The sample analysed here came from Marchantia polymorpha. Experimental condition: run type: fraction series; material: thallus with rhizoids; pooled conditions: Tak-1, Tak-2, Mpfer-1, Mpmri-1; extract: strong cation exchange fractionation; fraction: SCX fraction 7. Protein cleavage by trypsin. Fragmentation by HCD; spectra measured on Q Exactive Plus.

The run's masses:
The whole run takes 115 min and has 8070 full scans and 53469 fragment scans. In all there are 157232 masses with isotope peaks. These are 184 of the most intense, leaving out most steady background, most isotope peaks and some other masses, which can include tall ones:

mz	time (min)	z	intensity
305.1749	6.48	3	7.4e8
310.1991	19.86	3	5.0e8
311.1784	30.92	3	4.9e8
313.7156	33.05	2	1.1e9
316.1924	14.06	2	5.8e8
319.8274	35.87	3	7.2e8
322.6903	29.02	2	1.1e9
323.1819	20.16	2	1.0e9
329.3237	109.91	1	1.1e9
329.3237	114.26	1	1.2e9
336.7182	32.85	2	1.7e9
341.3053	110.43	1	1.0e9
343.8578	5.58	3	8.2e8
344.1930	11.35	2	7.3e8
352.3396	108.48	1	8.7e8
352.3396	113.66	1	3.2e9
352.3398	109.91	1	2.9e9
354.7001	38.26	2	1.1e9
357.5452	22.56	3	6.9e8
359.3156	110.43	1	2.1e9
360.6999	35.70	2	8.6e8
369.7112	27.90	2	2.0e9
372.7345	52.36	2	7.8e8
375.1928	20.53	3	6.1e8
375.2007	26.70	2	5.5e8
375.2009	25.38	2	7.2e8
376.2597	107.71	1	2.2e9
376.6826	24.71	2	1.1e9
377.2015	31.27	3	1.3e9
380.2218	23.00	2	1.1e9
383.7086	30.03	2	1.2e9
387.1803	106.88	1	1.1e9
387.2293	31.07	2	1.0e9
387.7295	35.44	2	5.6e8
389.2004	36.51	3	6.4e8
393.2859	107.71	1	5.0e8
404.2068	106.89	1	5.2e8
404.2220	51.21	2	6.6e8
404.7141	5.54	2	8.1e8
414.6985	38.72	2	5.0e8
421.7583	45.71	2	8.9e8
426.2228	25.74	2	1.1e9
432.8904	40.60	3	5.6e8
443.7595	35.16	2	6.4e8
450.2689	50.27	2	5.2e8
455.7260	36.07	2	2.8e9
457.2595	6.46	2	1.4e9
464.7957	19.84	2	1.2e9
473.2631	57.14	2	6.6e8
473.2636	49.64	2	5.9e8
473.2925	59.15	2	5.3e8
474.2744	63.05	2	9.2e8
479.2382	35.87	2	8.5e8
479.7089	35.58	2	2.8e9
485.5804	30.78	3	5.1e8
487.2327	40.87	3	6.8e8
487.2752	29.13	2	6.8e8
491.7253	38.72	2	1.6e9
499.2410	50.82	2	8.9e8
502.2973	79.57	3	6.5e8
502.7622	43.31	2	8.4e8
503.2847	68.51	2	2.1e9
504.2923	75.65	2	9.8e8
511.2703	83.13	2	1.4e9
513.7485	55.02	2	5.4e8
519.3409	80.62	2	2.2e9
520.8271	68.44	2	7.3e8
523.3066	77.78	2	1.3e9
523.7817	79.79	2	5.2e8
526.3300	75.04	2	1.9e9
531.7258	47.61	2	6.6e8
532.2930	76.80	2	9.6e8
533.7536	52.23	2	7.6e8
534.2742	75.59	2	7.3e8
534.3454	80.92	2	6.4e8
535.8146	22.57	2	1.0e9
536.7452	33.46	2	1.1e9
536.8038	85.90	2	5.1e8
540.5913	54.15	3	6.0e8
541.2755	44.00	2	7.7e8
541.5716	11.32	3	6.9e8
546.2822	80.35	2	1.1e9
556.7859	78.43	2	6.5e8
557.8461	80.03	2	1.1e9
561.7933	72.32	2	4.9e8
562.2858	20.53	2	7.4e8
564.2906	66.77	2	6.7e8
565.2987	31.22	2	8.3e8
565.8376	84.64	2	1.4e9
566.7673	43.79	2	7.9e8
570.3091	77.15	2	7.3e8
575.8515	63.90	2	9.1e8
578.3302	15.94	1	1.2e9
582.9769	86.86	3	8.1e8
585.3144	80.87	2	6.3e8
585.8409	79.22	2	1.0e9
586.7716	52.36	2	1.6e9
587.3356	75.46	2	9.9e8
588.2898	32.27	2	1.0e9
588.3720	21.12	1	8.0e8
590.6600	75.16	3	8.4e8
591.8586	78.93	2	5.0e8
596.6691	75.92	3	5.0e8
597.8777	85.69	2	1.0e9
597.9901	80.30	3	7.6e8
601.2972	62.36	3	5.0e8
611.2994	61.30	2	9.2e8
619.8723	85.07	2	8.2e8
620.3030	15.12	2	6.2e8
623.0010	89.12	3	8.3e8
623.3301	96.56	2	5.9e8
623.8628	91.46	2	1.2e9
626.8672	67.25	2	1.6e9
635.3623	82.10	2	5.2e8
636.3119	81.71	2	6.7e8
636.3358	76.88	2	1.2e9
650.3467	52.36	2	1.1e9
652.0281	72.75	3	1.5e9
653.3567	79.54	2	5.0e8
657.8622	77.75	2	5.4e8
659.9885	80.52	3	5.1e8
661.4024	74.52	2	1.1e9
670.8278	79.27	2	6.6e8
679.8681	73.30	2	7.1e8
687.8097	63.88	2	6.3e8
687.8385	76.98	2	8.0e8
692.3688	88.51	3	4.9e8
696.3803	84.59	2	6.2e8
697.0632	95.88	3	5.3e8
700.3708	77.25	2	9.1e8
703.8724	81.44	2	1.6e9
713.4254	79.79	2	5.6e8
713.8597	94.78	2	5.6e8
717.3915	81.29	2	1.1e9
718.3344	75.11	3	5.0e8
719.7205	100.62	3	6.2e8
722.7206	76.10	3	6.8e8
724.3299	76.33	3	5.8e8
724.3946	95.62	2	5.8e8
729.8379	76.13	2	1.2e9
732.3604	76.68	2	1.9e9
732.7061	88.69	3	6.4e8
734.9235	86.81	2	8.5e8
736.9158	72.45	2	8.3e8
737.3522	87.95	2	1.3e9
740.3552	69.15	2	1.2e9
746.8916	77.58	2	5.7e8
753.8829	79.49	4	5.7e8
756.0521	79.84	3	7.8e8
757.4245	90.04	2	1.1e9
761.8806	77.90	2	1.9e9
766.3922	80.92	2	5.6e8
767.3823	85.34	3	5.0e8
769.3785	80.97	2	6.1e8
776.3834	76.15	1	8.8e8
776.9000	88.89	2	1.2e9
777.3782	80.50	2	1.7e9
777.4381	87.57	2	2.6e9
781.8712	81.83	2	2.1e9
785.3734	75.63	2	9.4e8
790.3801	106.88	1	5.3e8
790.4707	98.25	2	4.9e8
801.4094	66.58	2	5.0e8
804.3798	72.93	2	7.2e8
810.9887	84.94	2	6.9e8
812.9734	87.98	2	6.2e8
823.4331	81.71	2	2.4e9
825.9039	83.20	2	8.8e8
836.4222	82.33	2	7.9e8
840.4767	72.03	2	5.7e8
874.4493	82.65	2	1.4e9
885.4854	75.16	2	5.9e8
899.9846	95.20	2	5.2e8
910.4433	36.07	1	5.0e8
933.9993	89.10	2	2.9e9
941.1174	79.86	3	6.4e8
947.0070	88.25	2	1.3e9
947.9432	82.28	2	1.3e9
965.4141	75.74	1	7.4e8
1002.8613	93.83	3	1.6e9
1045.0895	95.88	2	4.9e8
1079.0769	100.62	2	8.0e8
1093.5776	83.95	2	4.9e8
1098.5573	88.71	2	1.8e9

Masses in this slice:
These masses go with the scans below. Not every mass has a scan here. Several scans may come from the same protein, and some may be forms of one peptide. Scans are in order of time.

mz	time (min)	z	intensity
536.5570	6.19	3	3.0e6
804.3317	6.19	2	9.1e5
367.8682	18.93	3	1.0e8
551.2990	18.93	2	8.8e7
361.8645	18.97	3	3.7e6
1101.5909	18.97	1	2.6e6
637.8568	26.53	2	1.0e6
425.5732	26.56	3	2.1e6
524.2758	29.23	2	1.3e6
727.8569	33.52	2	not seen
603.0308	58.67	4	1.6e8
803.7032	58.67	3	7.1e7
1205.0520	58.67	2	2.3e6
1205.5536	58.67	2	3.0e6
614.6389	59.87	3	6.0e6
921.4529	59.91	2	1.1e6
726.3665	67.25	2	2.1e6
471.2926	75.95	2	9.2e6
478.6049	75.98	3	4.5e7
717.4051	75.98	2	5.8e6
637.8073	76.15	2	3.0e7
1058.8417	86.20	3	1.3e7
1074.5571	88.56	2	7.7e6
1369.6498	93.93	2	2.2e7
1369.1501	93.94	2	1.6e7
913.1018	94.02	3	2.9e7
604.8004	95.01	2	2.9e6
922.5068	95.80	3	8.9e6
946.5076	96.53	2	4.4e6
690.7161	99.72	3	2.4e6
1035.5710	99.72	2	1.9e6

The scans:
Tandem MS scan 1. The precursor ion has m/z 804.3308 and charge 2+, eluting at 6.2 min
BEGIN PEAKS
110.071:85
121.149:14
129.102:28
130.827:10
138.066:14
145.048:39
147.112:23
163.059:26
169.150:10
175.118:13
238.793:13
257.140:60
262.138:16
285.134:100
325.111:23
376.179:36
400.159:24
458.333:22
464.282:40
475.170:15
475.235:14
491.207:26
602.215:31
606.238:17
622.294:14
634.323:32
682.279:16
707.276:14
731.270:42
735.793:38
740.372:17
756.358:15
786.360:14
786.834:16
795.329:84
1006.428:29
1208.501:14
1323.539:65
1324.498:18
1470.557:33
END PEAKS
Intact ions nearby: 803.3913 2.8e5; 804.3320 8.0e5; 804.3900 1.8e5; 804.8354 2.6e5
Peak identities:
- 110.071: imm H
- 129.102: y(1)-H2O
- 147.112: y(1)
- 257.140: a(2)
- 262.138: y(2)
- 285.134: b(2)
- 376.179: y(4)
- 400.159: b(3)
- 491.207: y(5)
- 602.215: b(5)
- 606.238: y(6)
- 707.276: y(7)
- 731.270: b(14)^2+
- 735.793: y(14)^2+
- 795.329: precursor-H2O^2+
- 1006.428: y(10)
- 1208.501: y(12)
- 1323.539: y(13)
Candidate sequences:
* HFDSDGNKTDDGGDK | 99%

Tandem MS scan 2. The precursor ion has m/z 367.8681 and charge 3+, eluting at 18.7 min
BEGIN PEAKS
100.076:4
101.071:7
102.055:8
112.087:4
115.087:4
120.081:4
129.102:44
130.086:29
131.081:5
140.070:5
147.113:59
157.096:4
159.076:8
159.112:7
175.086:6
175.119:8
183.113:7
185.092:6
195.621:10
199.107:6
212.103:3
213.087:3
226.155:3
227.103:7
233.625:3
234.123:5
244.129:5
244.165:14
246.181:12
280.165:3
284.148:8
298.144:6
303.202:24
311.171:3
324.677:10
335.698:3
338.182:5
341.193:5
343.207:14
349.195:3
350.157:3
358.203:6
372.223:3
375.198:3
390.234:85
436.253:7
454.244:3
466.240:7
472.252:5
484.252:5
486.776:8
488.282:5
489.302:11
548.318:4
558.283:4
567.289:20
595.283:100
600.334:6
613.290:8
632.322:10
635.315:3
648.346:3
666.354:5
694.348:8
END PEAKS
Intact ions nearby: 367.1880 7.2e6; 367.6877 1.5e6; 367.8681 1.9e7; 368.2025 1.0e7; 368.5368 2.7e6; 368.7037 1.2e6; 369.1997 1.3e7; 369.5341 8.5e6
Peak identities:
- 102.055: a(1)
- 112.087: imm R-NH3
- 129.102: y(1)-H2O
- 130.086: y(1)-NH3
- 147.113: y(1)
- 157.096: int(GV)
- 195.621: y(4)^2+
- 199.107: int(PE-CO)
- 213.087: b(2)-H2O
- 227.103: int(PE)
- 233.625: b(4)-H2O^2+
- 244.129: int(VSG)
- 246.181: y(2)
- 298.144: b(5)-H2O^2+
- 303.202: y(3)
- 349.195: y(7)-H2O^2+
- 358.203: y(7)^2+
- 372.223: y(4)-H2O
- 390.234: y(4)
- 436.253: y(8)^2+
- 466.240: b(4)-H2O
- 484.252: b(4)
- 486.776: y(9)^2+
- 489.302: y(5)
- 595.283: b(5)-H2O
- 600.334: y(6)-H2O
- 613.290: b(5)
- 694.348: b(6)-H2O
Candidate sequences:
* ETRPEVSGVK | 99%

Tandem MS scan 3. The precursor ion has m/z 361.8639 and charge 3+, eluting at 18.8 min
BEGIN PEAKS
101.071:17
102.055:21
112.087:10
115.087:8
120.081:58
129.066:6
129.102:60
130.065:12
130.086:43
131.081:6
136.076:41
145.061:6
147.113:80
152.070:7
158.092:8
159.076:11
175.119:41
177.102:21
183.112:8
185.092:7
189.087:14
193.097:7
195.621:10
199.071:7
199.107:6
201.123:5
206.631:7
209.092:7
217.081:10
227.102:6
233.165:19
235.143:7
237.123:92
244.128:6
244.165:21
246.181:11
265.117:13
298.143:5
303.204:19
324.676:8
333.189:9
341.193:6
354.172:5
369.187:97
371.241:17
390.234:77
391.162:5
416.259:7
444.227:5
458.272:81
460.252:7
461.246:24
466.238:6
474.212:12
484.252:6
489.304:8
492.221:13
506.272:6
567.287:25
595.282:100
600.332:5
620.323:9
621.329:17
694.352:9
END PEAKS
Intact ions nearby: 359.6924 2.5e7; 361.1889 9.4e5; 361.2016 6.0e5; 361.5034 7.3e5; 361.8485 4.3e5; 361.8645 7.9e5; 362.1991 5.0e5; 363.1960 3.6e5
Relative to scan 2, the neutral mass is about 18.01 Da lighter. The peaks in common include that scan's y(1), y(2), y(3), y(4), y(4)^2+ and y(5). Shifted by that mass: that scan's b(4) to 466.238, b(5) to 595.282.
Peak identities:
- 102.055: a(1)
- 112.087: imm R-NH3
- 129.102: y(1)-H2O
- 130.086: y(1)-NH3
- 147.113: y(1)
- 185.092: a(2)
- 195.621: y(4)^2+
- 244.128: int(VSG)
- 246.181: y(2)
- 298.143: b(5)^2+
- 303.204: y(3)
- 341.193: a(3)
- 369.187: b(3)
- 390.234: y(4)
- 466.238: b(4)
- 489.304: y(5)
- 567.287: a(5)
- 595.282: b(5)
- 600.332: y(6)-H2O
- 694.352: b(6)
Candidate sequences:
* ET[-18.0106]RPEVSGVK | 55%
* ETRPE[-18.0106]VSGVK | 20%
* E[-18.0106]TRPEVSGVK | 10%
These differ only in where the modification sits.

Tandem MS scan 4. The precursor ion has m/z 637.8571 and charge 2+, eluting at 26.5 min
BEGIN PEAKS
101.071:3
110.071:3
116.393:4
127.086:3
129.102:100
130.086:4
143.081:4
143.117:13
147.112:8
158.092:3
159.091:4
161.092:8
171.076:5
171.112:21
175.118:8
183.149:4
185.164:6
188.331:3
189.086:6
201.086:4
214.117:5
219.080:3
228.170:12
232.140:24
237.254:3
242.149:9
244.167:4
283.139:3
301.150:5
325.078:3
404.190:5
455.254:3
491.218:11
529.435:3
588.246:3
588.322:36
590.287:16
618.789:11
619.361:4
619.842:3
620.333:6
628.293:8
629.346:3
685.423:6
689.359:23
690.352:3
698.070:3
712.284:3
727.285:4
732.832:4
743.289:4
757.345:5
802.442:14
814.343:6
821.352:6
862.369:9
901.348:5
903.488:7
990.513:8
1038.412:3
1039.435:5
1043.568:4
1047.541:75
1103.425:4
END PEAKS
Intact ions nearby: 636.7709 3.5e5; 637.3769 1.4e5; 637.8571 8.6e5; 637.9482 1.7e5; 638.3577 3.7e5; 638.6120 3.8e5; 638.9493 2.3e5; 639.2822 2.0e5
Peak identities:
- 158.092: y(1)-NH3
- 161.092: int(ST-CO)
- 171.076: int(ST-H2O)
- 175.118: y(1)
- 189.086: int(ST)
- 228.170: b(2)
- 232.140: y(2)
- 404.190: y(4)
- 455.254: b(5)-H2O
- 491.218: y(5)
- 588.322: y(12)^2+
- 590.287: y(6)
- 629.346: precursor-NH3^2+
- 685.423: b(7)
- 689.359: y(7)
- 802.442: y(8)
- 903.488: y(9)
- 990.513: y(10)
- 1043.568: b(11)
- 1047.541: y(11)
Candidate sequences:
* VKGSTIVVSGDGR | 99%

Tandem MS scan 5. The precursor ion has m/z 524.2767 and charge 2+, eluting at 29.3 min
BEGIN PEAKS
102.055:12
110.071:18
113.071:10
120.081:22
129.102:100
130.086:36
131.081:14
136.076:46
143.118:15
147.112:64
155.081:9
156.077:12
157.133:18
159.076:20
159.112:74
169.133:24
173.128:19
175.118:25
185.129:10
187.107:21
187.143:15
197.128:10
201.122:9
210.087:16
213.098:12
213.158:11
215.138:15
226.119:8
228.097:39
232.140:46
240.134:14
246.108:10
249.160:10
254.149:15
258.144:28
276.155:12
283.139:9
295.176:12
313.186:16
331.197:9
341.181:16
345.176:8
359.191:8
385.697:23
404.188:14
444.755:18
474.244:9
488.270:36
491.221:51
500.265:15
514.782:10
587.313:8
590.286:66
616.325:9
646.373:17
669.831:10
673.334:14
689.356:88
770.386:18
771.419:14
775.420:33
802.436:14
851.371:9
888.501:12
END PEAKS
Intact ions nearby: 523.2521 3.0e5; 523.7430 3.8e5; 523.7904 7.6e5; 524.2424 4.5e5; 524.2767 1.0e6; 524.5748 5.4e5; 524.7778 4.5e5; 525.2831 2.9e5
Relative to scan 4, the neutral mass is about 227.16 Da lighter. The peaks in common include scan 4's y(1), y(2), y(4), y(5), y(6), y(7) and y(8).
Peak identities:
- 175.118: y(1)
- 228.097: b(3)-H2O
- 232.140: y(2)
- 246.108: b(3)
- 331.197: a(4)
- 341.181: b(4)-H2O
- 359.191: b(4)
- 404.188: y(4)
- 491.221: y(5)
- 590.286: y(6)
- 689.356: y(7)
- 802.436: y(8)
Candidate sequences:
* GSTIVVSGDGR | 99%

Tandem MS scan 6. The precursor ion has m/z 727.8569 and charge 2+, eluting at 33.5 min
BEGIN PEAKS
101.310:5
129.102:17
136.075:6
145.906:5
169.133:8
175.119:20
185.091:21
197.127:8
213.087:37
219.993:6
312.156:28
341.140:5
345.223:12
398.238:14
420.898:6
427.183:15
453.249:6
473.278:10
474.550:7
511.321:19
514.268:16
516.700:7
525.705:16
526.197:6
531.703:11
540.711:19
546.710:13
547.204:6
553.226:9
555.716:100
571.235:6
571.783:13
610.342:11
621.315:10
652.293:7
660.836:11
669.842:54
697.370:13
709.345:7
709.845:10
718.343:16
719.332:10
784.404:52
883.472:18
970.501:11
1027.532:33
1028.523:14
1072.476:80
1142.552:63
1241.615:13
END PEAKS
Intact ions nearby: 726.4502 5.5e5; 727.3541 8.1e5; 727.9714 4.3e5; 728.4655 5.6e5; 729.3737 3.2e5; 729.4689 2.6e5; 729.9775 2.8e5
Peak identities:
- 169.133: int(PV-CO)
- 175.119: y(1)
- 185.091: a(2)
- 197.127: int(PV)
- 213.087: b(2)
- 312.156: b(3)
- 345.223: y(3)
- 427.183: b(4)
- 473.278: y(4)
- 514.268: y(10)^2+
- 553.226: b(6)-H2O
- 571.235: b(6)
- 571.783: y(11)^2+
- 610.342: y(5)
- 621.315: y(12)^2+
- 652.293: b(7)-H2O
- 660.836: y(13)-H2O^2+
- 669.842: y(13)^2+
- 697.370: y(6)
- 718.343: precursor-H2O^2+
- 784.404: y(7)
- 883.472: y(8)
- 970.501: y(9)
- 1027.532: y(10)
- 1142.552: y(11)
- 1241.615: y(12)
Candidate sequences:
* DPVDGSVSSHQGIR via the M+1 peak | 99%

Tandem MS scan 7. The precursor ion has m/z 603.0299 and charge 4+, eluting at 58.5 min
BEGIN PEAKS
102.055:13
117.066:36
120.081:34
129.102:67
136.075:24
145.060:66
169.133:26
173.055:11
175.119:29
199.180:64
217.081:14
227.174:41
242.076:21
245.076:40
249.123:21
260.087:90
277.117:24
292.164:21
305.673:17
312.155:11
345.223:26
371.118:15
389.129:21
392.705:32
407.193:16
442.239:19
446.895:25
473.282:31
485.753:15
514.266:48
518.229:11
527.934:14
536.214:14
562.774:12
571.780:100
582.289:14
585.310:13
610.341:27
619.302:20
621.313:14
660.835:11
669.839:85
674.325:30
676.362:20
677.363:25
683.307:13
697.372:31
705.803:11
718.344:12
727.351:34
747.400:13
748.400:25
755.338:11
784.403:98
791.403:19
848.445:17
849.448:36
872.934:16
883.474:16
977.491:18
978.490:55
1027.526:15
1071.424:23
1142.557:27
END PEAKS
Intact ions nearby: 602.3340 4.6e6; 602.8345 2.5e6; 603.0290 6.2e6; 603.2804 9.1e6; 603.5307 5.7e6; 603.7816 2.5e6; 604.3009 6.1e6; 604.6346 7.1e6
Peak identities:
- 102.055: imm E
- 117.066: a(2)
- 120.081: imm F
- 136.075: imm Y
- 145.060: b(2)
- 173.055: int(GD)
- 175.119: y(1)
- 217.081: int(DE-CO)
- 242.076: b(3)-H2O
- 245.076: int(DE)
- 249.123: int(EF-CO)
- 260.087: b(3)
- 277.117: int(EF)
- 292.164: int(YK)
- 305.673: y(5)^2+
- 312.155: int(DPV)
- 345.223: y(3)
- 371.118: b(4)-H2O
- 389.129: b(4)
- 392.705: y(7)^2+
- 407.193: int(YKD)
- 442.239: y(8)^2+
- 446.895: y(13)^3+
- 473.282: y(4)
- 485.753: y(9)^2+
- 514.266: y(10)^2+
- 527.934: y(15)^3+
- 536.214: b(9)^2+
- 562.774: y(11)-H2O^2+
- 571.780: y(11)^2+
- 582.289: y(16)^3+
- 610.341: y(5)
- 621.313: y(12)^2+
- 660.835: y(13)-H2O^2+
- 669.839: y(13)^2+
- 674.325: y(18)^3+
- 697.372: y(6)
- 718.344: y(14)-H2O^2+
- 727.351: y(14)^2+
- 784.403: y(7)
- 791.403: y(15)^2+
- 872.934: y(16)^2+
- 883.474: y(8)
- 1027.526: y(10)
- 1071.424: b(9)
- 1142.557: y(11)
Candidate sequences:
* SGDEFEYKDPVDGSVSSHQGIR | 99%

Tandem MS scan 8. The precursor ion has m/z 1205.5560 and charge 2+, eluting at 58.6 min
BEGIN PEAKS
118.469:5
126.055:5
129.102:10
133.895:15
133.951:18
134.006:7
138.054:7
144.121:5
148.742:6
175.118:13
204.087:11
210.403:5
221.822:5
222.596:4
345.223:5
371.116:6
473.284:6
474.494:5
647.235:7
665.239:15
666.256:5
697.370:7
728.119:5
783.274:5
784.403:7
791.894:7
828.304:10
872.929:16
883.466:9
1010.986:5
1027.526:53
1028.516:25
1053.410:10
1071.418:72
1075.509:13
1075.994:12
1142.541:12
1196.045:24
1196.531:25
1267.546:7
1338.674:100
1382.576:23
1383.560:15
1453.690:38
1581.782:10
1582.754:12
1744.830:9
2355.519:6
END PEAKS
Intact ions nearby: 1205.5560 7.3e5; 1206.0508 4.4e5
Peak identities:
- 175.118: y(1)
- 345.223: y(3)
- 371.116: b(4)-H2O
- 473.284: y(4)
- 647.235: b(6)-H2O
- 665.239: b(6)
- 697.370: y(6)
- 784.403: y(7)
- 828.304: b(7)
- 872.929: y(16)^2+
- 883.466: y(8)
- 1010.986: y(18)^2+
- 1027.526: y(10)
- 1053.410: b(9)-H2O
- 1071.418: b(9)
- 1075.509: y(19)^2+
- 1142.541: y(11)
- 1196.045: precursor-H2O^2+
- 1196.531: precursor-NH3^2+
- 1267.546: b(11)
- 1338.674: y(13)
- 1382.576: b(12)
- 1453.690: y(14)
- 1581.782: y(15)
- 1744.830: y(16)
Candidate sequences:
* SGDEFEYKDPVDGSVSSHQGIR via the M+1 peak | 99%

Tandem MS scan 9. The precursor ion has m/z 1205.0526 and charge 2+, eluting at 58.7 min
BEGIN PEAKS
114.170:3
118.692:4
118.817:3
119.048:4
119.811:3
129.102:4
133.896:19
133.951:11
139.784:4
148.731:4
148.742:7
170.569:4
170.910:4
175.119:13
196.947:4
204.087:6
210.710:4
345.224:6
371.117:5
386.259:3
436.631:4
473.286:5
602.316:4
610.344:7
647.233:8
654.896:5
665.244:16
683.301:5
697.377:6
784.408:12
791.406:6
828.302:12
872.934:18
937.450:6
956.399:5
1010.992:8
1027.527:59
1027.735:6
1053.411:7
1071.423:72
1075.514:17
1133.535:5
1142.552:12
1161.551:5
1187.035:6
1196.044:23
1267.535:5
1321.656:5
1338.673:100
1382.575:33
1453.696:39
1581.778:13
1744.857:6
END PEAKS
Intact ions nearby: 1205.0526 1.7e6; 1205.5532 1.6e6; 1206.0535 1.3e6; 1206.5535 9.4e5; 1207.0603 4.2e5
Same neutral mass as scan 7, at another charge and at about the same time. The peaks in common include scan 7's y(4), y(5), y(6), y(7), y(10), y(11), y(15)^2+ and y(16)^2+.
Peak identities:
- 175.119: y(1)
- 345.224: y(3)
- 371.117: b(4)-H2O
- 473.286: y(4)
- 610.344: y(5)
- 647.233: b(6)-H2O
- 665.244: b(6)
- 697.377: y(6)
- 784.408: y(7)
- 791.406: y(15)^2+
- 828.302: b(7)
- 872.934: y(16)^2+
- 937.450: y(17)^2+
- 956.399: b(8)
- 1010.992: y(18)^2+
- 1027.527: y(10)
- 1053.411: b(9)-H2O
- 1071.423: b(9)
- 1075.514: y(19)^2+
- 1142.552: y(11)
- 1161.551: y(21)^2+
- 1196.044: precursor-H2O^2+
- 1267.535: b(11)
- 1321.656: y(13)-NH3
- 1338.673: y(13)
- 1382.575: b(12)
- 1453.696: y(14)
- 1581.778: y(15)
- 1744.857: y(16)
Candidate sequences:
* SGDEFEYKDPVDGSVSSHQGIR | 99%

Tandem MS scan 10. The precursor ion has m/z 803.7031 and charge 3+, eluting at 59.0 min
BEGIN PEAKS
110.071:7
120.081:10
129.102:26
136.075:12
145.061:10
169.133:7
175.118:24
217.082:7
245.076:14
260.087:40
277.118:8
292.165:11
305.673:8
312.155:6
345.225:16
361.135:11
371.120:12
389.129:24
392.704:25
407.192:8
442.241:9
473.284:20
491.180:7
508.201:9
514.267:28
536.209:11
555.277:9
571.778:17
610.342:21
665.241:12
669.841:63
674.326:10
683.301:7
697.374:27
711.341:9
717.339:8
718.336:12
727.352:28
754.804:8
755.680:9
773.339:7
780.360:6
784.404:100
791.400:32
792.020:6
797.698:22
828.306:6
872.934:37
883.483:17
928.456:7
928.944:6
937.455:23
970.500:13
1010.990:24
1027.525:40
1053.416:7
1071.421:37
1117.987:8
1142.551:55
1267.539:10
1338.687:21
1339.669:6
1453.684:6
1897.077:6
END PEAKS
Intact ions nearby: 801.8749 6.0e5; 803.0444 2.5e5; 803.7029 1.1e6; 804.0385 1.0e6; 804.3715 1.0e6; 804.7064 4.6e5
Same neutral mass as scan 7, in a different charge state and at about the same time. The peaks in common include that scan's y(10), y(10)^2+, y(11), y(11)^2+, y(13)^2+, y(14)^2+, y(15)^2+ and y(16)^2+.
Peak identities:
- 110.071: imm H
- 120.081: imm F
- 136.075: imm Y
- 145.061: b(2)
- 175.118: y(1)
- 217.082: int(DE-CO)
- 245.076: int(DE)
- 260.087: b(3)
- 277.118: int(EF)
- 292.165: int(YK)
- 305.673: y(5)^2+
- 312.155: int(DPV)
- 345.225: y(3)
- 361.135: a(4)
- 371.120: b(4)-H2O
- 389.129: b(4)
- 392.704: y(7)^2+
- 407.192: int(YKD)
- 442.241: y(8)^2+
- 473.284: y(4)
- 514.267: y(10)^2+
- 555.277: int(PVDGSV)
- 571.778: y(11)^2+
- 610.342: y(5)
- 665.241: b(6)
- 669.841: y(13)^2+
- 697.374: y(6)
- 717.339: y(19)^3+
- 727.352: y(14)^2+
- 754.804: b(14)-H2O^2+
- 755.680: y(20)^3+
- 784.404: y(7)
- 791.400: y(15)^2+
- 797.698: precursor-H2O^3+
- 828.306: b(7)
- 872.934: y(16)^2+
- 883.483: y(8)
- 928.456: y(17)-H2O^2+
- 928.944: y(17)-NH3^2+
- 937.455: y(17)^2+
- 970.500: y(9)
- 1010.990: y(18)^2+
- 1027.525: y(10)
- 1053.416: b(9)-H2O
- 1071.421: b(9)
- 1117.987: b(21)^2+
- 1142.551: y(11)
- 1267.539: b(11)
- 1338.687: y(13)
- 1453.684: y(14)
Candidate sequences:
* SGDEFEYKDPVDGSVSSHQGIR | 99%

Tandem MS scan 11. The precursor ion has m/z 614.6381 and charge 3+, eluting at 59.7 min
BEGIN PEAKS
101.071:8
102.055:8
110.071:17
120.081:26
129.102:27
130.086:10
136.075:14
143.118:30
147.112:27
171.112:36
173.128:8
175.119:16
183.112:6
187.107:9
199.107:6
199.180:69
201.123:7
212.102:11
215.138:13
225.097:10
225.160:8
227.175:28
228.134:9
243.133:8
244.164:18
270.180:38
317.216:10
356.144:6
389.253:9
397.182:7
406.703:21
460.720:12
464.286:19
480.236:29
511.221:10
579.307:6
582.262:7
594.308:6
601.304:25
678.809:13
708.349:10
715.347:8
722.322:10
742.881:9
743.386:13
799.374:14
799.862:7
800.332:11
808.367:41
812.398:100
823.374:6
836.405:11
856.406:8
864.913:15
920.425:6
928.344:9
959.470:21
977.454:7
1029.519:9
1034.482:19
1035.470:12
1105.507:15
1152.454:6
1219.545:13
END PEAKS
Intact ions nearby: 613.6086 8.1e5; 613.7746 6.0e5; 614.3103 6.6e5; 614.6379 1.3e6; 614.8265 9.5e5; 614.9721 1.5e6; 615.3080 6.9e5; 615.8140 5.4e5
Peak identities:
- 102.055: imm E
- 110.071: imm H
- 120.081: imm F
- 129.102: y(1)-H2O
- 130.086: y(1)-NH3
- 143.118: int(GI-CO)
- 147.112: y(1)
- 171.112: int(GI)
- 199.180: a(2)
- 212.102: int(GGP)
- 215.138: int(LT)
- 225.097: int(SH)
- 227.175: b(2)
- 317.216: y(3)
- 397.182: int(TASH)
- 460.720: y(8)^2+
- 464.286: y(4)
- 480.236: y(9)-H2O^2+
- 579.307: y(5)
- 678.809: y(13)^2+
- 708.349: y(6)
- 722.322: y(14)^2+
- 799.374: y(16)-H2O^2+
- 799.862: y(16)-NH3^2+
- 808.367: y(16)^2+
- 823.374: y(7)
- 856.406: y(17)-NH3^2+
- 864.913: y(17)^2+
- 920.425: y(8)
- 977.454: y(9)
- 1034.482: y(10)
- 1105.507: y(11)
- 1219.545: y(12)
Candidate sequences:
* ILTASHNAGGPDEDFGIK | 99%

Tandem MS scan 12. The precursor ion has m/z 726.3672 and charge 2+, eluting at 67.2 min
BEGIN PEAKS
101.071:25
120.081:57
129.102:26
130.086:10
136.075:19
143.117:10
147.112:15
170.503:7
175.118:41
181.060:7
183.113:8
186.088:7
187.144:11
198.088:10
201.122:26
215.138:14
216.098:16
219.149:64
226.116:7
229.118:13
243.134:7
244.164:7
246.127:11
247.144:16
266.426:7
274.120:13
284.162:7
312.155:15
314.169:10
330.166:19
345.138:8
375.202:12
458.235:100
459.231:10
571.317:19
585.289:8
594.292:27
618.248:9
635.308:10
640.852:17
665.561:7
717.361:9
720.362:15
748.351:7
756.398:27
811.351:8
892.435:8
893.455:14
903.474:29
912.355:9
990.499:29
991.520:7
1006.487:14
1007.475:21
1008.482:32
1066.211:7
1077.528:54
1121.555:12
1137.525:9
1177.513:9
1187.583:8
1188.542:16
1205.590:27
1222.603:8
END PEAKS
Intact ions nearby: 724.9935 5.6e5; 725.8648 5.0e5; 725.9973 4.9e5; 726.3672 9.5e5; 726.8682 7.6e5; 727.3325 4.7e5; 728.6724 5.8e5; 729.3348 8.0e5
Peak identities:
- 101.071: imm Q
- 120.081: imm F
- 175.118: y(1)
- 186.088: int(NA)
- 198.088: int(QS-H2O)
- 216.098: int(QS)
- 219.149: a(2)
- 247.144: b(2)
- 375.202: b(3)
- 458.235: y(4)
- 571.317: y(5)
- 594.292: y(11)-H2O^2+
- 717.361: precursor-H2O^2+
- 756.398: y(7)
- 903.474: y(8)
- 990.499: y(9)
- 1077.528: y(10)
- 1187.583: y(11)-H2O
- 1205.590: y(11)
Candidate sequences:
* FVQSSFNALPADR | 99%

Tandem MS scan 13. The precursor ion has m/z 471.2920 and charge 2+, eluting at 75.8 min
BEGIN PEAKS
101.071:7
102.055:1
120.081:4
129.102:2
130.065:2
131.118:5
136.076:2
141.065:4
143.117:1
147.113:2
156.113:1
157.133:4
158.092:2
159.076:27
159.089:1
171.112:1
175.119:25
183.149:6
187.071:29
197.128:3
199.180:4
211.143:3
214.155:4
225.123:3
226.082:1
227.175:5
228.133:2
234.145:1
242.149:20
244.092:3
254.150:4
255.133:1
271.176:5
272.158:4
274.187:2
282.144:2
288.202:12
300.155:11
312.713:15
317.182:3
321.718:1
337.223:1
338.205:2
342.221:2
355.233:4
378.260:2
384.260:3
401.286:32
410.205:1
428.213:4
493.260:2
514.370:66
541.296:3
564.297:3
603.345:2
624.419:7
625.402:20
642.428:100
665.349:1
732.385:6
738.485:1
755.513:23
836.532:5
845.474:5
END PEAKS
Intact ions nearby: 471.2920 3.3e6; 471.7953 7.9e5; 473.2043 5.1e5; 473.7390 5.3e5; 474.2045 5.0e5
Peak identities:
- 101.071: imm Q
- 158.092: y(1)-NH3
- 159.076: a(2)
- 175.119: y(1)
- 187.071: b(2)
- 199.180: int(II-CO)
- 214.155: int(IQ-CO)
- 227.175: int(II)
- 242.149: int(IQ)
- 271.176: y(2)-NH3
- 272.158: a(3)
- 282.144: b(3)-H2O
- 288.202: y(2)
- 300.155: b(3)
- 321.718: y(5)^2+
- 355.233: int(IQI)
- 378.260: y(6)^2+
- 384.260: y(3)-NH3
- 401.286: y(3)
- 410.205: b(4)-H2O
- 428.213: b(4)
- 514.370: y(4)
- 541.296: b(5)
- 625.402: y(5)-NH3
- 642.428: y(5)
- 738.485: y(6)-NH3
- 755.513: y(6)
Candidate sequences:
* DAIQIIIR | 99%

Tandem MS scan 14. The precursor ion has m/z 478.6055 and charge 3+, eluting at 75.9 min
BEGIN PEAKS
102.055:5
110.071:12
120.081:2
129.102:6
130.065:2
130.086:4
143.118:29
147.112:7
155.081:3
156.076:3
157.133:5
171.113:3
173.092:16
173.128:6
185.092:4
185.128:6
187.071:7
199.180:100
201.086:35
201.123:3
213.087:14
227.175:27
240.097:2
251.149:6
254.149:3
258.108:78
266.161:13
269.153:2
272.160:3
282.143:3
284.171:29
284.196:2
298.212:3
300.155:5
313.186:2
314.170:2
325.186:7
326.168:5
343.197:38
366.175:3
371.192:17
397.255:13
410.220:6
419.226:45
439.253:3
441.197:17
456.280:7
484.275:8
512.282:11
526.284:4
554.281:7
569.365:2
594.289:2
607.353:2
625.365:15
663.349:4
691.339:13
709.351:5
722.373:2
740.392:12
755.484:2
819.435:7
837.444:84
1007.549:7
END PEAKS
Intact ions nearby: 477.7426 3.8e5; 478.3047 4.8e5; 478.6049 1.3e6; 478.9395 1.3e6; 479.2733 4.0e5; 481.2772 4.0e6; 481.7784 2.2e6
Peak identities:
- 102.055: imm E
- 110.071: imm H
- 129.102: y(1)-H2O
- 130.086: y(1)-NH3
- 143.118: int(GI-CO)
- 147.112: y(1)
- 157.133: int(IA-CO)
- 171.113: int(GI)
- 173.092: int(AE-CO)
- 185.092: int(PD-CO)
- 185.128: int(IA)
- 187.071: int(EG)
- 199.180: a(2)
- 201.086: int(AE)
- 213.087: int(PD)
- 227.175: b(2)
- 240.097: int(AEG-H2O)
- 251.149: int(IH)
- 258.108: int(AEG)
- 266.161: y(2)-H2O
- 282.143: int(EGI-H2O)
- 284.171: y(2)
- 298.212: b(3)
- 300.155: int(EGI)
- 313.186: y(5)^2+
- 314.170: int(IAE)
- 326.168: int(IPD)
- 366.175: int(DIH)
- 371.192: int(IAEG)
- 397.255: y(3)
- 410.220: y(7)-H2O^2+
- 419.226: y(7)^2+
- 439.253: int(IPDI)
- 441.197: int(PDID)
- 456.280: a(5)
- 484.275: b(5)
- 512.282: y(4)
- 554.281: int(PDIDI)
- 607.353: y(5)-H2O
- 625.365: y(5)
- 691.339: int(PDIDIH)
- 740.392: y(6)
- 819.435: y(7)-H2O
- 837.444: y(7)
- 1007.549: y(9)
Candidate sequences:
* LIAEGIPDIDIHK | 99%

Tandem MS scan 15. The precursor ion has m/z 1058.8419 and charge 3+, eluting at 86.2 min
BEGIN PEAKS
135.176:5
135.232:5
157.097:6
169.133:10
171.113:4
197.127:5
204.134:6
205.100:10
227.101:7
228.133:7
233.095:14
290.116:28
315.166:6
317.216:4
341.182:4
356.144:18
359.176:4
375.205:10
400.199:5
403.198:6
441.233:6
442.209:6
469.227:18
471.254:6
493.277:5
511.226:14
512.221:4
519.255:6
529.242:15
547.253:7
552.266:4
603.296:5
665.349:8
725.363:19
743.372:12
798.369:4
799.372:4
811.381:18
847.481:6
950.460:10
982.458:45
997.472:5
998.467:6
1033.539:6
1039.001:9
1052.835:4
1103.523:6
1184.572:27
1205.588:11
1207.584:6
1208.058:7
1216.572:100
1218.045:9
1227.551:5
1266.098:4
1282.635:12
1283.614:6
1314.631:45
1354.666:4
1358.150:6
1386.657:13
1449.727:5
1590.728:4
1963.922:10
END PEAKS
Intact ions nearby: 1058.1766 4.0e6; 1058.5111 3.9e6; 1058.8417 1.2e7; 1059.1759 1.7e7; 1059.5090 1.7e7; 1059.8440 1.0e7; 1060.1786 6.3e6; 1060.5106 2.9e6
Peak identities:
- 169.133: int(PV-CO)
- 171.113: int(GL)
- 197.127: int(PV)
- 204.134: y(2)
- 205.100: a(2)
- 227.101: int(PE)
- 228.133: int(GLG)
- 233.095: b(2)
- 290.116: b(3)
- 315.166: int(GLGS)
- 317.216: y(3)
- 341.182: int(GSPV)
- 356.144: int(PEE)
- 359.176: int(MGLG)
- 375.205: a(4)
- 403.198: b(4)
- 442.209: b(5)-H2O
- 469.227: int(PEEI)
- 519.255: a(6)
- 529.242: b(6)-H2O
- 547.253: b(6)
- 552.266: int(PVPEE)
- 603.296: y(11)^2+
- 665.349: int(PVPEEI)
- 725.363: b(8)-H2O
- 743.372: b(8)
- 847.481: y(7)
- 950.460: y(19)-CH4SO^2+
- 982.458: y(19)^2+
- 1033.539: y(9)
- 1039.001: y(20)^2+
- 1052.835: precursor-H2O^3+
- 1103.523: y(21)^2+
- 1184.572: y(23)-CH4SO^2+
- 1205.588: y(11)
- 1208.058: y(23)-NH3^2+
- 1216.572: y(23)^2+
- 1266.098: y(24)^2+
- 1282.635: y(25)-CH4SO^2+
- 1314.631: y(25)^2+
- 1358.150: y(26)^2+
- 1386.657: y(27)^2+
- 1963.922: y(19)
Candidate sequences:
* TMGLGSPVPEEIPEFGAAADGDADRNM[+15.9949]ILGK | 99%

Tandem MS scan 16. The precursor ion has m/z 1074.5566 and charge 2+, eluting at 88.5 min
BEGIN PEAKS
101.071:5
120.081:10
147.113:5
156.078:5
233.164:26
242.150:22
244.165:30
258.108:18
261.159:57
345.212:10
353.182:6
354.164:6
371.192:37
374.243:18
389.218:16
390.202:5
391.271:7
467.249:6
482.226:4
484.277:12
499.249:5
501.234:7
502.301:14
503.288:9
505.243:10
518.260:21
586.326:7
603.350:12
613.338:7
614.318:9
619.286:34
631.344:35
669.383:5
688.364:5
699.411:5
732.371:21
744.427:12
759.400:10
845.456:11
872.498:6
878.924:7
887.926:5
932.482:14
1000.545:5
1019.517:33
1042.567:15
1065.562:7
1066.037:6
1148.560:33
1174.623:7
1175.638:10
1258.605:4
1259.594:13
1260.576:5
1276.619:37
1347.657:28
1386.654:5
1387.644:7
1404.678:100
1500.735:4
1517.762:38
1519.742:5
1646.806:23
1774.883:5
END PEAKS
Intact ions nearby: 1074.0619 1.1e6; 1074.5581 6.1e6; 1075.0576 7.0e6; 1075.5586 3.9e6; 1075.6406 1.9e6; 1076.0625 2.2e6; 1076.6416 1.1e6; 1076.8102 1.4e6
Peak identities:
- 101.071: imm Q
- 120.081: imm F
- 147.113: y(1)
- 233.164: a(2)
- 242.150: int(LQ)
- 244.165: y(2)
- 258.108: int(QE)
- 261.159: b(2)
- 345.212: y(3)
- 353.182: int(LQE-H2O)
- 371.192: int(LQE)
- 374.243: b(3)
- 389.218: int(FLQ)
- 484.277: int(LQEL)
- 502.301: b(4)
- 505.243: y(4)
- 518.260: int(FLQE)
- 603.350: a(5)
- 613.338: b(5)-H2O
- 614.318: b(5)-NH3
- 619.286: y(5)
- 631.344: b(5)
- 732.371: y(6)
- 744.427: b(6)
- 845.456: y(7)
- 878.924: y(16)-H2O^2+
- 932.482: y(8)
- 1000.545: b(9)
- 1019.517: y(9)
- 1066.037: precursor-NH3^2+
- 1148.560: y(10)
- 1258.605: y(11)-H2O
- 1259.594: y(11)-NH3
- 1276.619: y(11)
- 1347.657: y(12)
- 1386.654: y(13)-H2O
- 1387.644: y(13)-NH3
- 1404.678: y(13)
- 1500.735: y(14)-NH3
- 1517.762: y(14)
- 1646.806: y(15)
Candidate sequences:
* IFLQELGAQESSLLNC[+57.0215]TPK | 99%

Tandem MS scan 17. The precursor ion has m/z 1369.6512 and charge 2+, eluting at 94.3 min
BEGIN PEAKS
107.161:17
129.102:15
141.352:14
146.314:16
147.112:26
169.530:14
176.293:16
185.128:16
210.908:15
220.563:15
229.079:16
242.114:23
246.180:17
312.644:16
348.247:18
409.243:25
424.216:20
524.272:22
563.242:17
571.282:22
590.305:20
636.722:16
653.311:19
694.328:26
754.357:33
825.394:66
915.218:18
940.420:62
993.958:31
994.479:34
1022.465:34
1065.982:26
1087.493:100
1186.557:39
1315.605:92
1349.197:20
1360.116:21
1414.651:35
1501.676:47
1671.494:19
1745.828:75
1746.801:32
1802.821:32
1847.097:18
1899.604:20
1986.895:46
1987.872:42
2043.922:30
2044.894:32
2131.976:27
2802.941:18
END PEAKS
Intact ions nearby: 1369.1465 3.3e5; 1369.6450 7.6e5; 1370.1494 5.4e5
Peak identities:
- 129.102: y(1)-H2O
- 147.112: y(1)
- 185.128: b(2)
- 242.114: int(SGP)
- 246.180: y(2)
- 409.243: y(3)
- 524.272: y(4)
- 653.311: y(5)
- 694.328: b(7)
- 754.357: y(6)
- 825.394: y(7)
- 940.420: y(8)
- 993.958: y(18)^2+
- 1022.465: y(19)^2+
- 1065.982: y(20)^2+
- 1087.493: y(9)
- 1186.557: y(10)
- 1315.605: y(11)
- 1360.116: precursor-H2O^2+
- 1414.651: y(12)
- 1501.676: y(13)
- 1745.828: y(15)
- 1802.821: y(16)
- 1986.895: y(18)
- 2043.922: y(19)
Candidate sequences:
* IATSSFSGPSGPFSVEVFDATEDYVK via the M+1 peak | 99%

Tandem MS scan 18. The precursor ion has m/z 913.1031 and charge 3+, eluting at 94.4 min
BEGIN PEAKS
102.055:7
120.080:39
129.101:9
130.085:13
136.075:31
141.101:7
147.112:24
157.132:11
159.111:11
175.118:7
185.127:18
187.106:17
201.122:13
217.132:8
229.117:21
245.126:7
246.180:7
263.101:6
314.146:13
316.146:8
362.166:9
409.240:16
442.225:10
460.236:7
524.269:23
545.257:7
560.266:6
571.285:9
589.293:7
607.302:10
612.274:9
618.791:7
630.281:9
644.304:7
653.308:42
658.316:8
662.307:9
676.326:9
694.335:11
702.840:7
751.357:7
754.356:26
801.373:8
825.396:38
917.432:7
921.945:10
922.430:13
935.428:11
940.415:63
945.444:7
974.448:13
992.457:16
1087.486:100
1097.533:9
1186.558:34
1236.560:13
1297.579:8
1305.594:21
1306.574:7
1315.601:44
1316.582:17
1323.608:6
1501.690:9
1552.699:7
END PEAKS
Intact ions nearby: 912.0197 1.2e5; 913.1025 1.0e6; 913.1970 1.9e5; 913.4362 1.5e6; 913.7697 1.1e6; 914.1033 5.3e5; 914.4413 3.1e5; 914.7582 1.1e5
Peak identities:
- 102.055: imm E
- 120.080: imm F
- 129.101: y(1)-H2O
- 130.085: y(1)-NH3
- 136.075: imm Y
- 147.112: y(1)
- 157.132: a(2)
- 159.111: int(SV-CO)
- 185.127: b(2)
- 187.106: int(SV)
- 201.122: int(VE-CO)
- 217.132: int(PF-CO)
- 229.117: int(VE)
- 245.126: int(PF)
- 246.180: y(2)
- 263.101: int(FD)
- 316.146: int(SVE)
- 362.166: int(VFD)
- 409.240: y(3)
- 442.225: b(5)-H2O
- 460.236: b(5)
- 524.269: y(4)
- 560.266: int(PFSVE)
- 589.293: b(6)-H2O
- 607.302: b(6)
- 653.308: y(5)
- 676.326: b(7)-H2O
- 694.335: b(7)
- 751.357: b(8)
- 754.356: y(6)
- 825.396: y(7)
- 917.432: b(10)-H2O
- 935.428: b(10)
- 940.415: y(8)
- 945.444: y(17)^2+
- 974.448: b(11)-H2O
- 992.457: b(11)
- 1087.486: y(9)
- 1186.558: y(10)
- 1236.560: b(13)
- 1297.579: y(11)-H2O
- 1305.594: b(14)-H2O
- 1315.601: y(11)
- 1323.608: b(14)
- 1501.690: y(13)
Candidate sequences:
* IATSSFSGPSGPFSVEVFDATEDYVK | 99%

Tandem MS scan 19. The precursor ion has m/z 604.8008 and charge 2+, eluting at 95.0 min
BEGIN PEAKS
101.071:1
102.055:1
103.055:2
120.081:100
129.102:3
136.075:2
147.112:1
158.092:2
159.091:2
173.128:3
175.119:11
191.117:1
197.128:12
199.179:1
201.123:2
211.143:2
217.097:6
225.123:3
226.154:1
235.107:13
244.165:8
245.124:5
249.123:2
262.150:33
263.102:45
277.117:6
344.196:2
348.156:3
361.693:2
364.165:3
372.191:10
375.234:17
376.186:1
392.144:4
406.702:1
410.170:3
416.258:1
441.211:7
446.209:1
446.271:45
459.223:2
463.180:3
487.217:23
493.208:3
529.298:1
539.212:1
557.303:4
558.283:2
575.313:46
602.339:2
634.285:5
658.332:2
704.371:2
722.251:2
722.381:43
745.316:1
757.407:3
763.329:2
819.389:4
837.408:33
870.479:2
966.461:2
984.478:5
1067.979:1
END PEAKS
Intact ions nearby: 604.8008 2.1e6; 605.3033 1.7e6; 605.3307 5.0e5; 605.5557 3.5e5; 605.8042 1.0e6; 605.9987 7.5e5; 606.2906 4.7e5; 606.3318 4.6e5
Peak identities:
- 101.071: imm Q
- 102.055: imm E
- 120.081: imm F
- 158.092: y(1)-NH3
- 173.128: int(IS-CO)
- 175.119: y(1)
- 197.128: a(2)
- 201.123: int(IS)
- 225.123: b(2)
- 235.107: int(FD-CO)
- 245.124: y(2)-NH3
- 249.123: int(FE-CO)
- 262.150: y(2)
- 263.102: int(FD)
- 277.117: int(FE)
- 344.196: a(3)
- 348.156: int(FEA)
- 361.693: y(6)^2+
- 372.191: b(3)
- 375.234: y(3)
- 376.186: int(IFD)
- 392.144: int(DFE)
- 410.170: int(FDF)
- 446.271: y(4)
- 459.223: a(4)
- 463.180: int(DFEA)
- 487.217: b(4)
- 539.212: int(FDFE)
- 557.303: y(5)-H2O
- 558.283: y(5)-NH3
- 575.313: y(5)
- 634.285: b(5)
- 704.371: y(6)-H2O
- 722.381: y(6)
- 745.316: b(6)-H2O
- 763.329: b(6)
- 819.389: y(7)-H2O
- 837.408: y(7)
- 966.461: y(8)-H2O
- 984.478: y(8)
Candidate sequences:
* [-17.0265]-QIFDFEAISR | 99%

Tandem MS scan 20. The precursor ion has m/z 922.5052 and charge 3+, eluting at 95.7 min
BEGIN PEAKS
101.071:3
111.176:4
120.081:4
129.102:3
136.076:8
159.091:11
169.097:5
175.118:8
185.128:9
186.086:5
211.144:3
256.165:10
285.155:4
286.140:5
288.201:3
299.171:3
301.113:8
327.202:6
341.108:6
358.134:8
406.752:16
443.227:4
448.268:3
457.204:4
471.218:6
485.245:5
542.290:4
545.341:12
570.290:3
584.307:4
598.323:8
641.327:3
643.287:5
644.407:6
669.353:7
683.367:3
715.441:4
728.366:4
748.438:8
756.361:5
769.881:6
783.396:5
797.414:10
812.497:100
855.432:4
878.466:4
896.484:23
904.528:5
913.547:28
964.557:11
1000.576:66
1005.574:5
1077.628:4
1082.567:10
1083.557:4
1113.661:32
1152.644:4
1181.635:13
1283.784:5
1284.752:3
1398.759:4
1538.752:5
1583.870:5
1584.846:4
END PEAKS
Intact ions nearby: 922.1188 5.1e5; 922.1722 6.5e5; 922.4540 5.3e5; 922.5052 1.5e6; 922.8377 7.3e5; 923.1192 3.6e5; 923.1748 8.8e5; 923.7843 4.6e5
Peak identities:
- 101.071: imm Q
- 159.091: imm W
- 169.097: int(PA)
- 175.118: y(1)
- 185.128: b(2)
- 186.086: int(GQ)
- 256.165: b(3)
- 285.155: int(VGQ)
- 286.140: int(DGL)
- 288.201: y(2)
- 299.171: int(VAQ)
- 301.113: int(GQD)
- 327.202: b(4)
- 358.134: int(GQDG)
- 406.752: y(8)^2+
- 448.268: y(9)-H2O^2+
- 545.341: y(5)
- 598.323: b(7)
- 644.407: y(6)
- 669.353: b(8)
- 715.441: y(7)
- 797.414: b(9)
- 812.497: y(8)
- 878.466: b(10)-H2O
- 896.484: b(10)
- 913.547: y(9)
- 1000.576: y(10)
- 1082.567: b(11)
- 1113.661: y(11)
- 1181.635: b(12)
- 1538.752: b(16)
- 1583.870: y(16)
Candidate sequences:
* IAAAN[+0.9840]GVAQVWVGQDGLLSTPAVSGIIR via the M+1 peak | 90%

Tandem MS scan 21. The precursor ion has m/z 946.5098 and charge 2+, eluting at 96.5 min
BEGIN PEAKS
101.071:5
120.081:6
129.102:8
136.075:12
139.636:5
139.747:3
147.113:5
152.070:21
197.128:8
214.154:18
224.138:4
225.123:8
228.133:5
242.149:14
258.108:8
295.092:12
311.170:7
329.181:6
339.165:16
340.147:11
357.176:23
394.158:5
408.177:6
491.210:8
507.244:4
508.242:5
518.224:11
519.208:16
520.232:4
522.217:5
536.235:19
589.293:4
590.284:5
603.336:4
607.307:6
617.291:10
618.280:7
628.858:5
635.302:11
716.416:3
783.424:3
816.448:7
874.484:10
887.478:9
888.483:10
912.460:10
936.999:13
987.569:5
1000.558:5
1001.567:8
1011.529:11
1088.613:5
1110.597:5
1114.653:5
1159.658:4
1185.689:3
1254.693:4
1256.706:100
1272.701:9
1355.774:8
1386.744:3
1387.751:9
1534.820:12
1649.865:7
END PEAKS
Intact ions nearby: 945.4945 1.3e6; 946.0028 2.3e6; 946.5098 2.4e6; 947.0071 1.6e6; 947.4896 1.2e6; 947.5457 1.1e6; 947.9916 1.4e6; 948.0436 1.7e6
Peak identities:
- 101.071: imm Q
- 120.081: imm F
- 129.102: y(1)-H2O
- 147.113: y(1)
- 258.108: b(3)
- 329.181: a(4)
- 339.165: b(4)-H2O
- 357.176: b(4)
- 816.448: y(7)
- 887.478: y(8)
- 888.483: y(8) iso1
- 1000.558: y(9)
- 1001.567: y(9) iso1
- 1386.744: y(13)
- 1387.751: y(13) iso1
Candidate sequences:
* EAGVFSDALIAGQELLEK via the M+2 peak | 85%

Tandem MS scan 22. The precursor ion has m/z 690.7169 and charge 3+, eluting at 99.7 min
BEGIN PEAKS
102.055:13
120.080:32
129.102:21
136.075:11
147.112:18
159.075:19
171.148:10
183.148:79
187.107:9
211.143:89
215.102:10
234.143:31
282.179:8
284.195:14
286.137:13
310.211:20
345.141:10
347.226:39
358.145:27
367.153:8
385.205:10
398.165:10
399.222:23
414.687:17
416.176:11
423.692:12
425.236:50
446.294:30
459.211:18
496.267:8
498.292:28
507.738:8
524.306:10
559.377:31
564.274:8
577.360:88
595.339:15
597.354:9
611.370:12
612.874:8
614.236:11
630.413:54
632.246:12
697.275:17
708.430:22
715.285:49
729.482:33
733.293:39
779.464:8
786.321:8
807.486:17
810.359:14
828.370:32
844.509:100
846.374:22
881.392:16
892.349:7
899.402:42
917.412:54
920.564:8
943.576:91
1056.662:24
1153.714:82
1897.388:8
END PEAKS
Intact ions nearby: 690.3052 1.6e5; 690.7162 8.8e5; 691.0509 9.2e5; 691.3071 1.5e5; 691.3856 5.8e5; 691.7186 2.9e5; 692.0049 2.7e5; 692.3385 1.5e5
Peak identities:
- 102.055: imm E
- 129.102: y(1)-H2O
- 147.112: y(1)
- 159.075: b(2)
- 183.148: int(PL-CO)
- 187.107: int(VD-CO)
- 211.143: int(PL)
- 215.102: int(VD)
- 234.143: y(2)
- 282.179: int(LAP)
- 284.195: int(VAL)
- 286.137: int(DVA)
- 310.211: int(PLV)
- 345.141: b(4)
- 347.226: y(3)
- 385.205: int(VDVA)
- 398.165: b(5)-H2O
- 399.222: int(DVAL)
- 416.176: b(5)
- 425.236: int(PLVD)
- 446.294: y(4)
- 524.306: int(PLVDV)
- 559.377: y(5)
- 577.360: y(11)^2+
- 595.339: int(PLVDVA)
- 612.874: y(12)^2+
- 614.236: b(7)-H2O
- 630.413: y(6)
- 632.246: b(7)
- 715.285: b(8)-H2O
- 729.482: y(7)
- 733.293: b(8)
- 828.370: b(9)-H2O
- 844.509: y(8)
- 846.374: b(9)
- 899.402: b(10)-H2O
- 917.412: b(10)
- 943.576: y(9)
- 1056.662: y(10)
- 1153.714: y(11)
Candidate sequences:
* TGADASETLAPLVDVALVLSK | 99%

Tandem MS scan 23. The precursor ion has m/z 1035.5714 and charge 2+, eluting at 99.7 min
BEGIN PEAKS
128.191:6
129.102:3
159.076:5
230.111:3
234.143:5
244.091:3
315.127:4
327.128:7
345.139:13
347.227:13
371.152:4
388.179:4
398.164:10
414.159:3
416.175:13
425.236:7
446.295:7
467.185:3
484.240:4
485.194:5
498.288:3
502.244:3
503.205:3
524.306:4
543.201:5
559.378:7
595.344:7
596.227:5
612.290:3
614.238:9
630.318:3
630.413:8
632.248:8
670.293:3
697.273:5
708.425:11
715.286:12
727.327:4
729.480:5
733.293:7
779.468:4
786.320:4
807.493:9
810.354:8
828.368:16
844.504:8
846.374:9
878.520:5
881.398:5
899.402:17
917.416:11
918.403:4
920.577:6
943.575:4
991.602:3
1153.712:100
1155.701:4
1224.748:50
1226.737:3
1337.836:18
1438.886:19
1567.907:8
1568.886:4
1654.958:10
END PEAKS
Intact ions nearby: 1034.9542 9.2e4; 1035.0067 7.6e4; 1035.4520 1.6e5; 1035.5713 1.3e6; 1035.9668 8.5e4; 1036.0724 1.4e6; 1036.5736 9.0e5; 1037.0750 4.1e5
The same neutral mass as scan 22, at another charge and at about the same time. Recurring here: that scan's y(3), y(4), y(5), y(6), y(7), y(8), y(9) and y(11).
Peak identities:
- 129.102: y(1)-H2O
- 159.076: b(2)
- 230.111: b(3)
- 234.143: y(2)
- 244.091: int(GAD)
- 315.127: int(GADA)
- 327.128: b(4)-H2O
- 345.139: b(4)
- 347.227: y(3)
- 388.179: a(5)
- 398.164: b(5)-H2O
- 416.175: b(5)
- 425.236: int(PLVD)
- 446.295: y(4)
- 485.194: b(6)-H2O
- 503.205: b(6)
- 524.306: int(PLVDV)
- 559.378: y(5)
- 595.344: int(PLVDVA)
- 614.238: b(7)-H2O
- 630.413: y(6)
- 632.248: b(7)
- 715.286: b(8)-H2O
- 729.480: y(7)
- 733.293: b(8)
- 828.368: b(9)-H2O
- 844.504: y(8)
- 846.374: b(9)
- 899.402: b(10)-H2O
- 917.416: b(10)
- 943.575: y(9)
- 1153.712: y(11)
- 1224.748: y(12)
- 1337.836: y(13)
- 1438.886: y(14)
- 1567.907: y(15)
- 1654.958: y(16)
Candidate sequences:
* TGADASETLAPLVDVALVLSK | 99%

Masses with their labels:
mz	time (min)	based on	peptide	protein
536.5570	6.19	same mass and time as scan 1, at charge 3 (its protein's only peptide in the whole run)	HFDSDGNKTDDGGDK	Peroxiredoxin-like 2A (A0AAF6B405) (rests on one peptide)
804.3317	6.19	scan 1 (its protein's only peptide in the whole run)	HFDSDGNKTDDGGDK	Peroxiredoxin-like 2A (A0AAF6B405) (rests on one peptide)
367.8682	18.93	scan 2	ETRPEVSGVK	phosphoglucomutase (alpha-D-glucose-1,6-bisphosphate-dependent) (A0A176WDE1)
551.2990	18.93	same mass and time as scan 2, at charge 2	ETRPEVSGVK	phosphoglucomutase (alpha-D-glucose-1,6-bisphosphate-dependent) (A0A176WDE1)
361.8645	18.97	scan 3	ET[-18.0106]RPEVSGVK (site uncertain)	phosphoglucomutase (alpha-D-glucose-1,6-bisphosphate-dependent) (A0A176WDE1)
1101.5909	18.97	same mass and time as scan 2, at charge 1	ETRPEVSGVK	phosphoglucomutase (alpha-D-glucose-1,6-bisphosphate-dependent) (A0A176WDE1)
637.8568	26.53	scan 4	VKGSTIVVSGDGR	phosphoglucomutase (alpha-D-glucose-1,6-bisphosphate-dependent) (A0A176WDE1)
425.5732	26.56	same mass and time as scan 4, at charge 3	VKGSTIVVSGDGR	phosphoglucomutase (alpha-D-glucose-1,6-bisphosphate-dependent) (A0A176WDE1)
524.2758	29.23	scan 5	GSTIVVSGDGR	phosphoglucomutase (alpha-D-glucose-1,6-bisphosphate-dependent) (A0A176WDE1)
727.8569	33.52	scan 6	DPVDGSVSSHQGIR via the M+1 peak	phosphoglucomutase (alpha-D-glucose-1,6-bisphosphate-dependent) (A0A176WDE1)
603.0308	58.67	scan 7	SGDEFEYKDPVDGSVSSHQGIR	phosphoglucomutase (alpha-D-glucose-1,6-bisphosphate-dependent) (A0A176WDE1)
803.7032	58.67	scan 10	SGDEFEYKDPVDGSVSSHQGIR	phosphoglucomutase (alpha-D-glucose-1,6-bisphosphate-dependent) (A0A176WDE1)
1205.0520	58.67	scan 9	SGDEFEYKDPVDGSVSSHQGIR	phosphoglucomutase (alpha-D-glucose-1,6-bisphosphate-dependent) (A0A176WDE1)
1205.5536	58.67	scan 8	SGDEFEYKDPVDGSVSSHQGIR via the M+1 peak	phosphoglucomutase (alpha-D-glucose-1,6-bisphosphate-dependent) (A0A176WDE1)
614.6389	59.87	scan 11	ILTASHNAGGPDEDFGIK	phosphoglucomutase (alpha-D-glucose-1,6-bisphosphate-dependent) (A0A176WDE1)
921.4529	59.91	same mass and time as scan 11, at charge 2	ILTASHNAGGPDEDFGIK	phosphoglucomutase (alpha-D-glucose-1,6-bisphosphate-dependent) (A0A176WDE1)
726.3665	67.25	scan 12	FVQSSFNALPADR	phosphoglucomutase (alpha-D-glucose-1,6-bisphosphate-dependent) (A0A176WDE1)
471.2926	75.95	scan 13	DAIQIIIR	phosphoglucomutase (alpha-D-glucose-1,6-bisphosphate-dependent) (A0A176WDE1)
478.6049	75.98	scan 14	LIAEGIPDIDIHK	phosphoglucomutase (alpha-D-glucose-1,6-bisphosphate-dependent) (A0A176WDE1)
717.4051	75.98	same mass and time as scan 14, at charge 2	LIAEGIPDIDIHK	phosphoglucomutase (alpha-D-glucose-1,6-bisphosphate-dependent) (A0A176WDE1)
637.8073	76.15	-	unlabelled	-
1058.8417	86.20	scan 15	TMGLGSPVPEEIPEFGAAADGDADRNM[+15.9949]ILGK	phosphoglucomutase (alpha-D-glucose-1,6-bisphosphate-dependent) (A0A176WDE1)
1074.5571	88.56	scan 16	IFLQELGAQESSLLNC[+57.0215]TPK	phosphoglucomutase (alpha-D-glucose-1,6-bisphosphate-dependent) (A0A176WDE1)
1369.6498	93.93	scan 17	IATSSFSGPSGPFSVEVFDATEDYVK via the M+1 peak	phosphoglucomutase (alpha-D-glucose-1,6-bisphosphate-dependent) (A0A176WDE1)
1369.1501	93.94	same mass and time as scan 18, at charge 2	IATSSFSGPSGPFSVEVFDATEDYVK	phosphoglucomutase (alpha-D-glucose-1,6-bisphosphate-dependent) (A0A176WDE1)
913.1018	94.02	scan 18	IATSSFSGPSGPFSVEVFDATEDYVK	phosphoglucomutase (alpha-D-glucose-1,6-bisphosphate-dependent) (A0A176WDE1)
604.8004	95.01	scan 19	[-17.0265]-QIFDFEAISR	phosphoglucomutase (alpha-D-glucose-1,6-bisphosphate-dependent) (A0A176WDE1)
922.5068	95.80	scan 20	IAAAN[+0.9840]GVAQVWVGQDGLLSTPAVSGIIR via the M+1 peak	phosphoglucomutase (alpha-D-glucose-1,6-bisphosphate-dependent) (A0A176WDE1)
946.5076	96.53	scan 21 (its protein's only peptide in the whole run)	EAGVFSDALIAGQELLEK via the M+2 peak	Glycosyltransferase family 92 protein (A0A176WP82) (rests on one peptide)
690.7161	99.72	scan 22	TGADASETLAPLVDVALVLSK	phosphoglucomutase (alpha-D-glucose-1,6-bisphosphate-dependent) (A0A176WDE1)
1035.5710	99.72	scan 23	TGADASETLAPLVDVALVLSK	phosphoglucomutase (alpha-D-glucose-1,6-bisphosphate-dependent) (A0A176WDE1)

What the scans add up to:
- Scans 2, 3, 4, 5, 6, 7, 8, 9, 10, 11, 12, 13, 14, 15, 16, 17, 18, 19, 20, 22 and 23: 15 peptides of phosphoglucomutase (alpha-D-glucose-1,6-bisphosphate-dependent) (AXG93_2956s1270, A0A176WDE1). These scans cover residues 147-172, 177-212, 227-244, 272-310, 314-323, 348-366, 387-417, 587-618 and 655-675 of its 689 residues.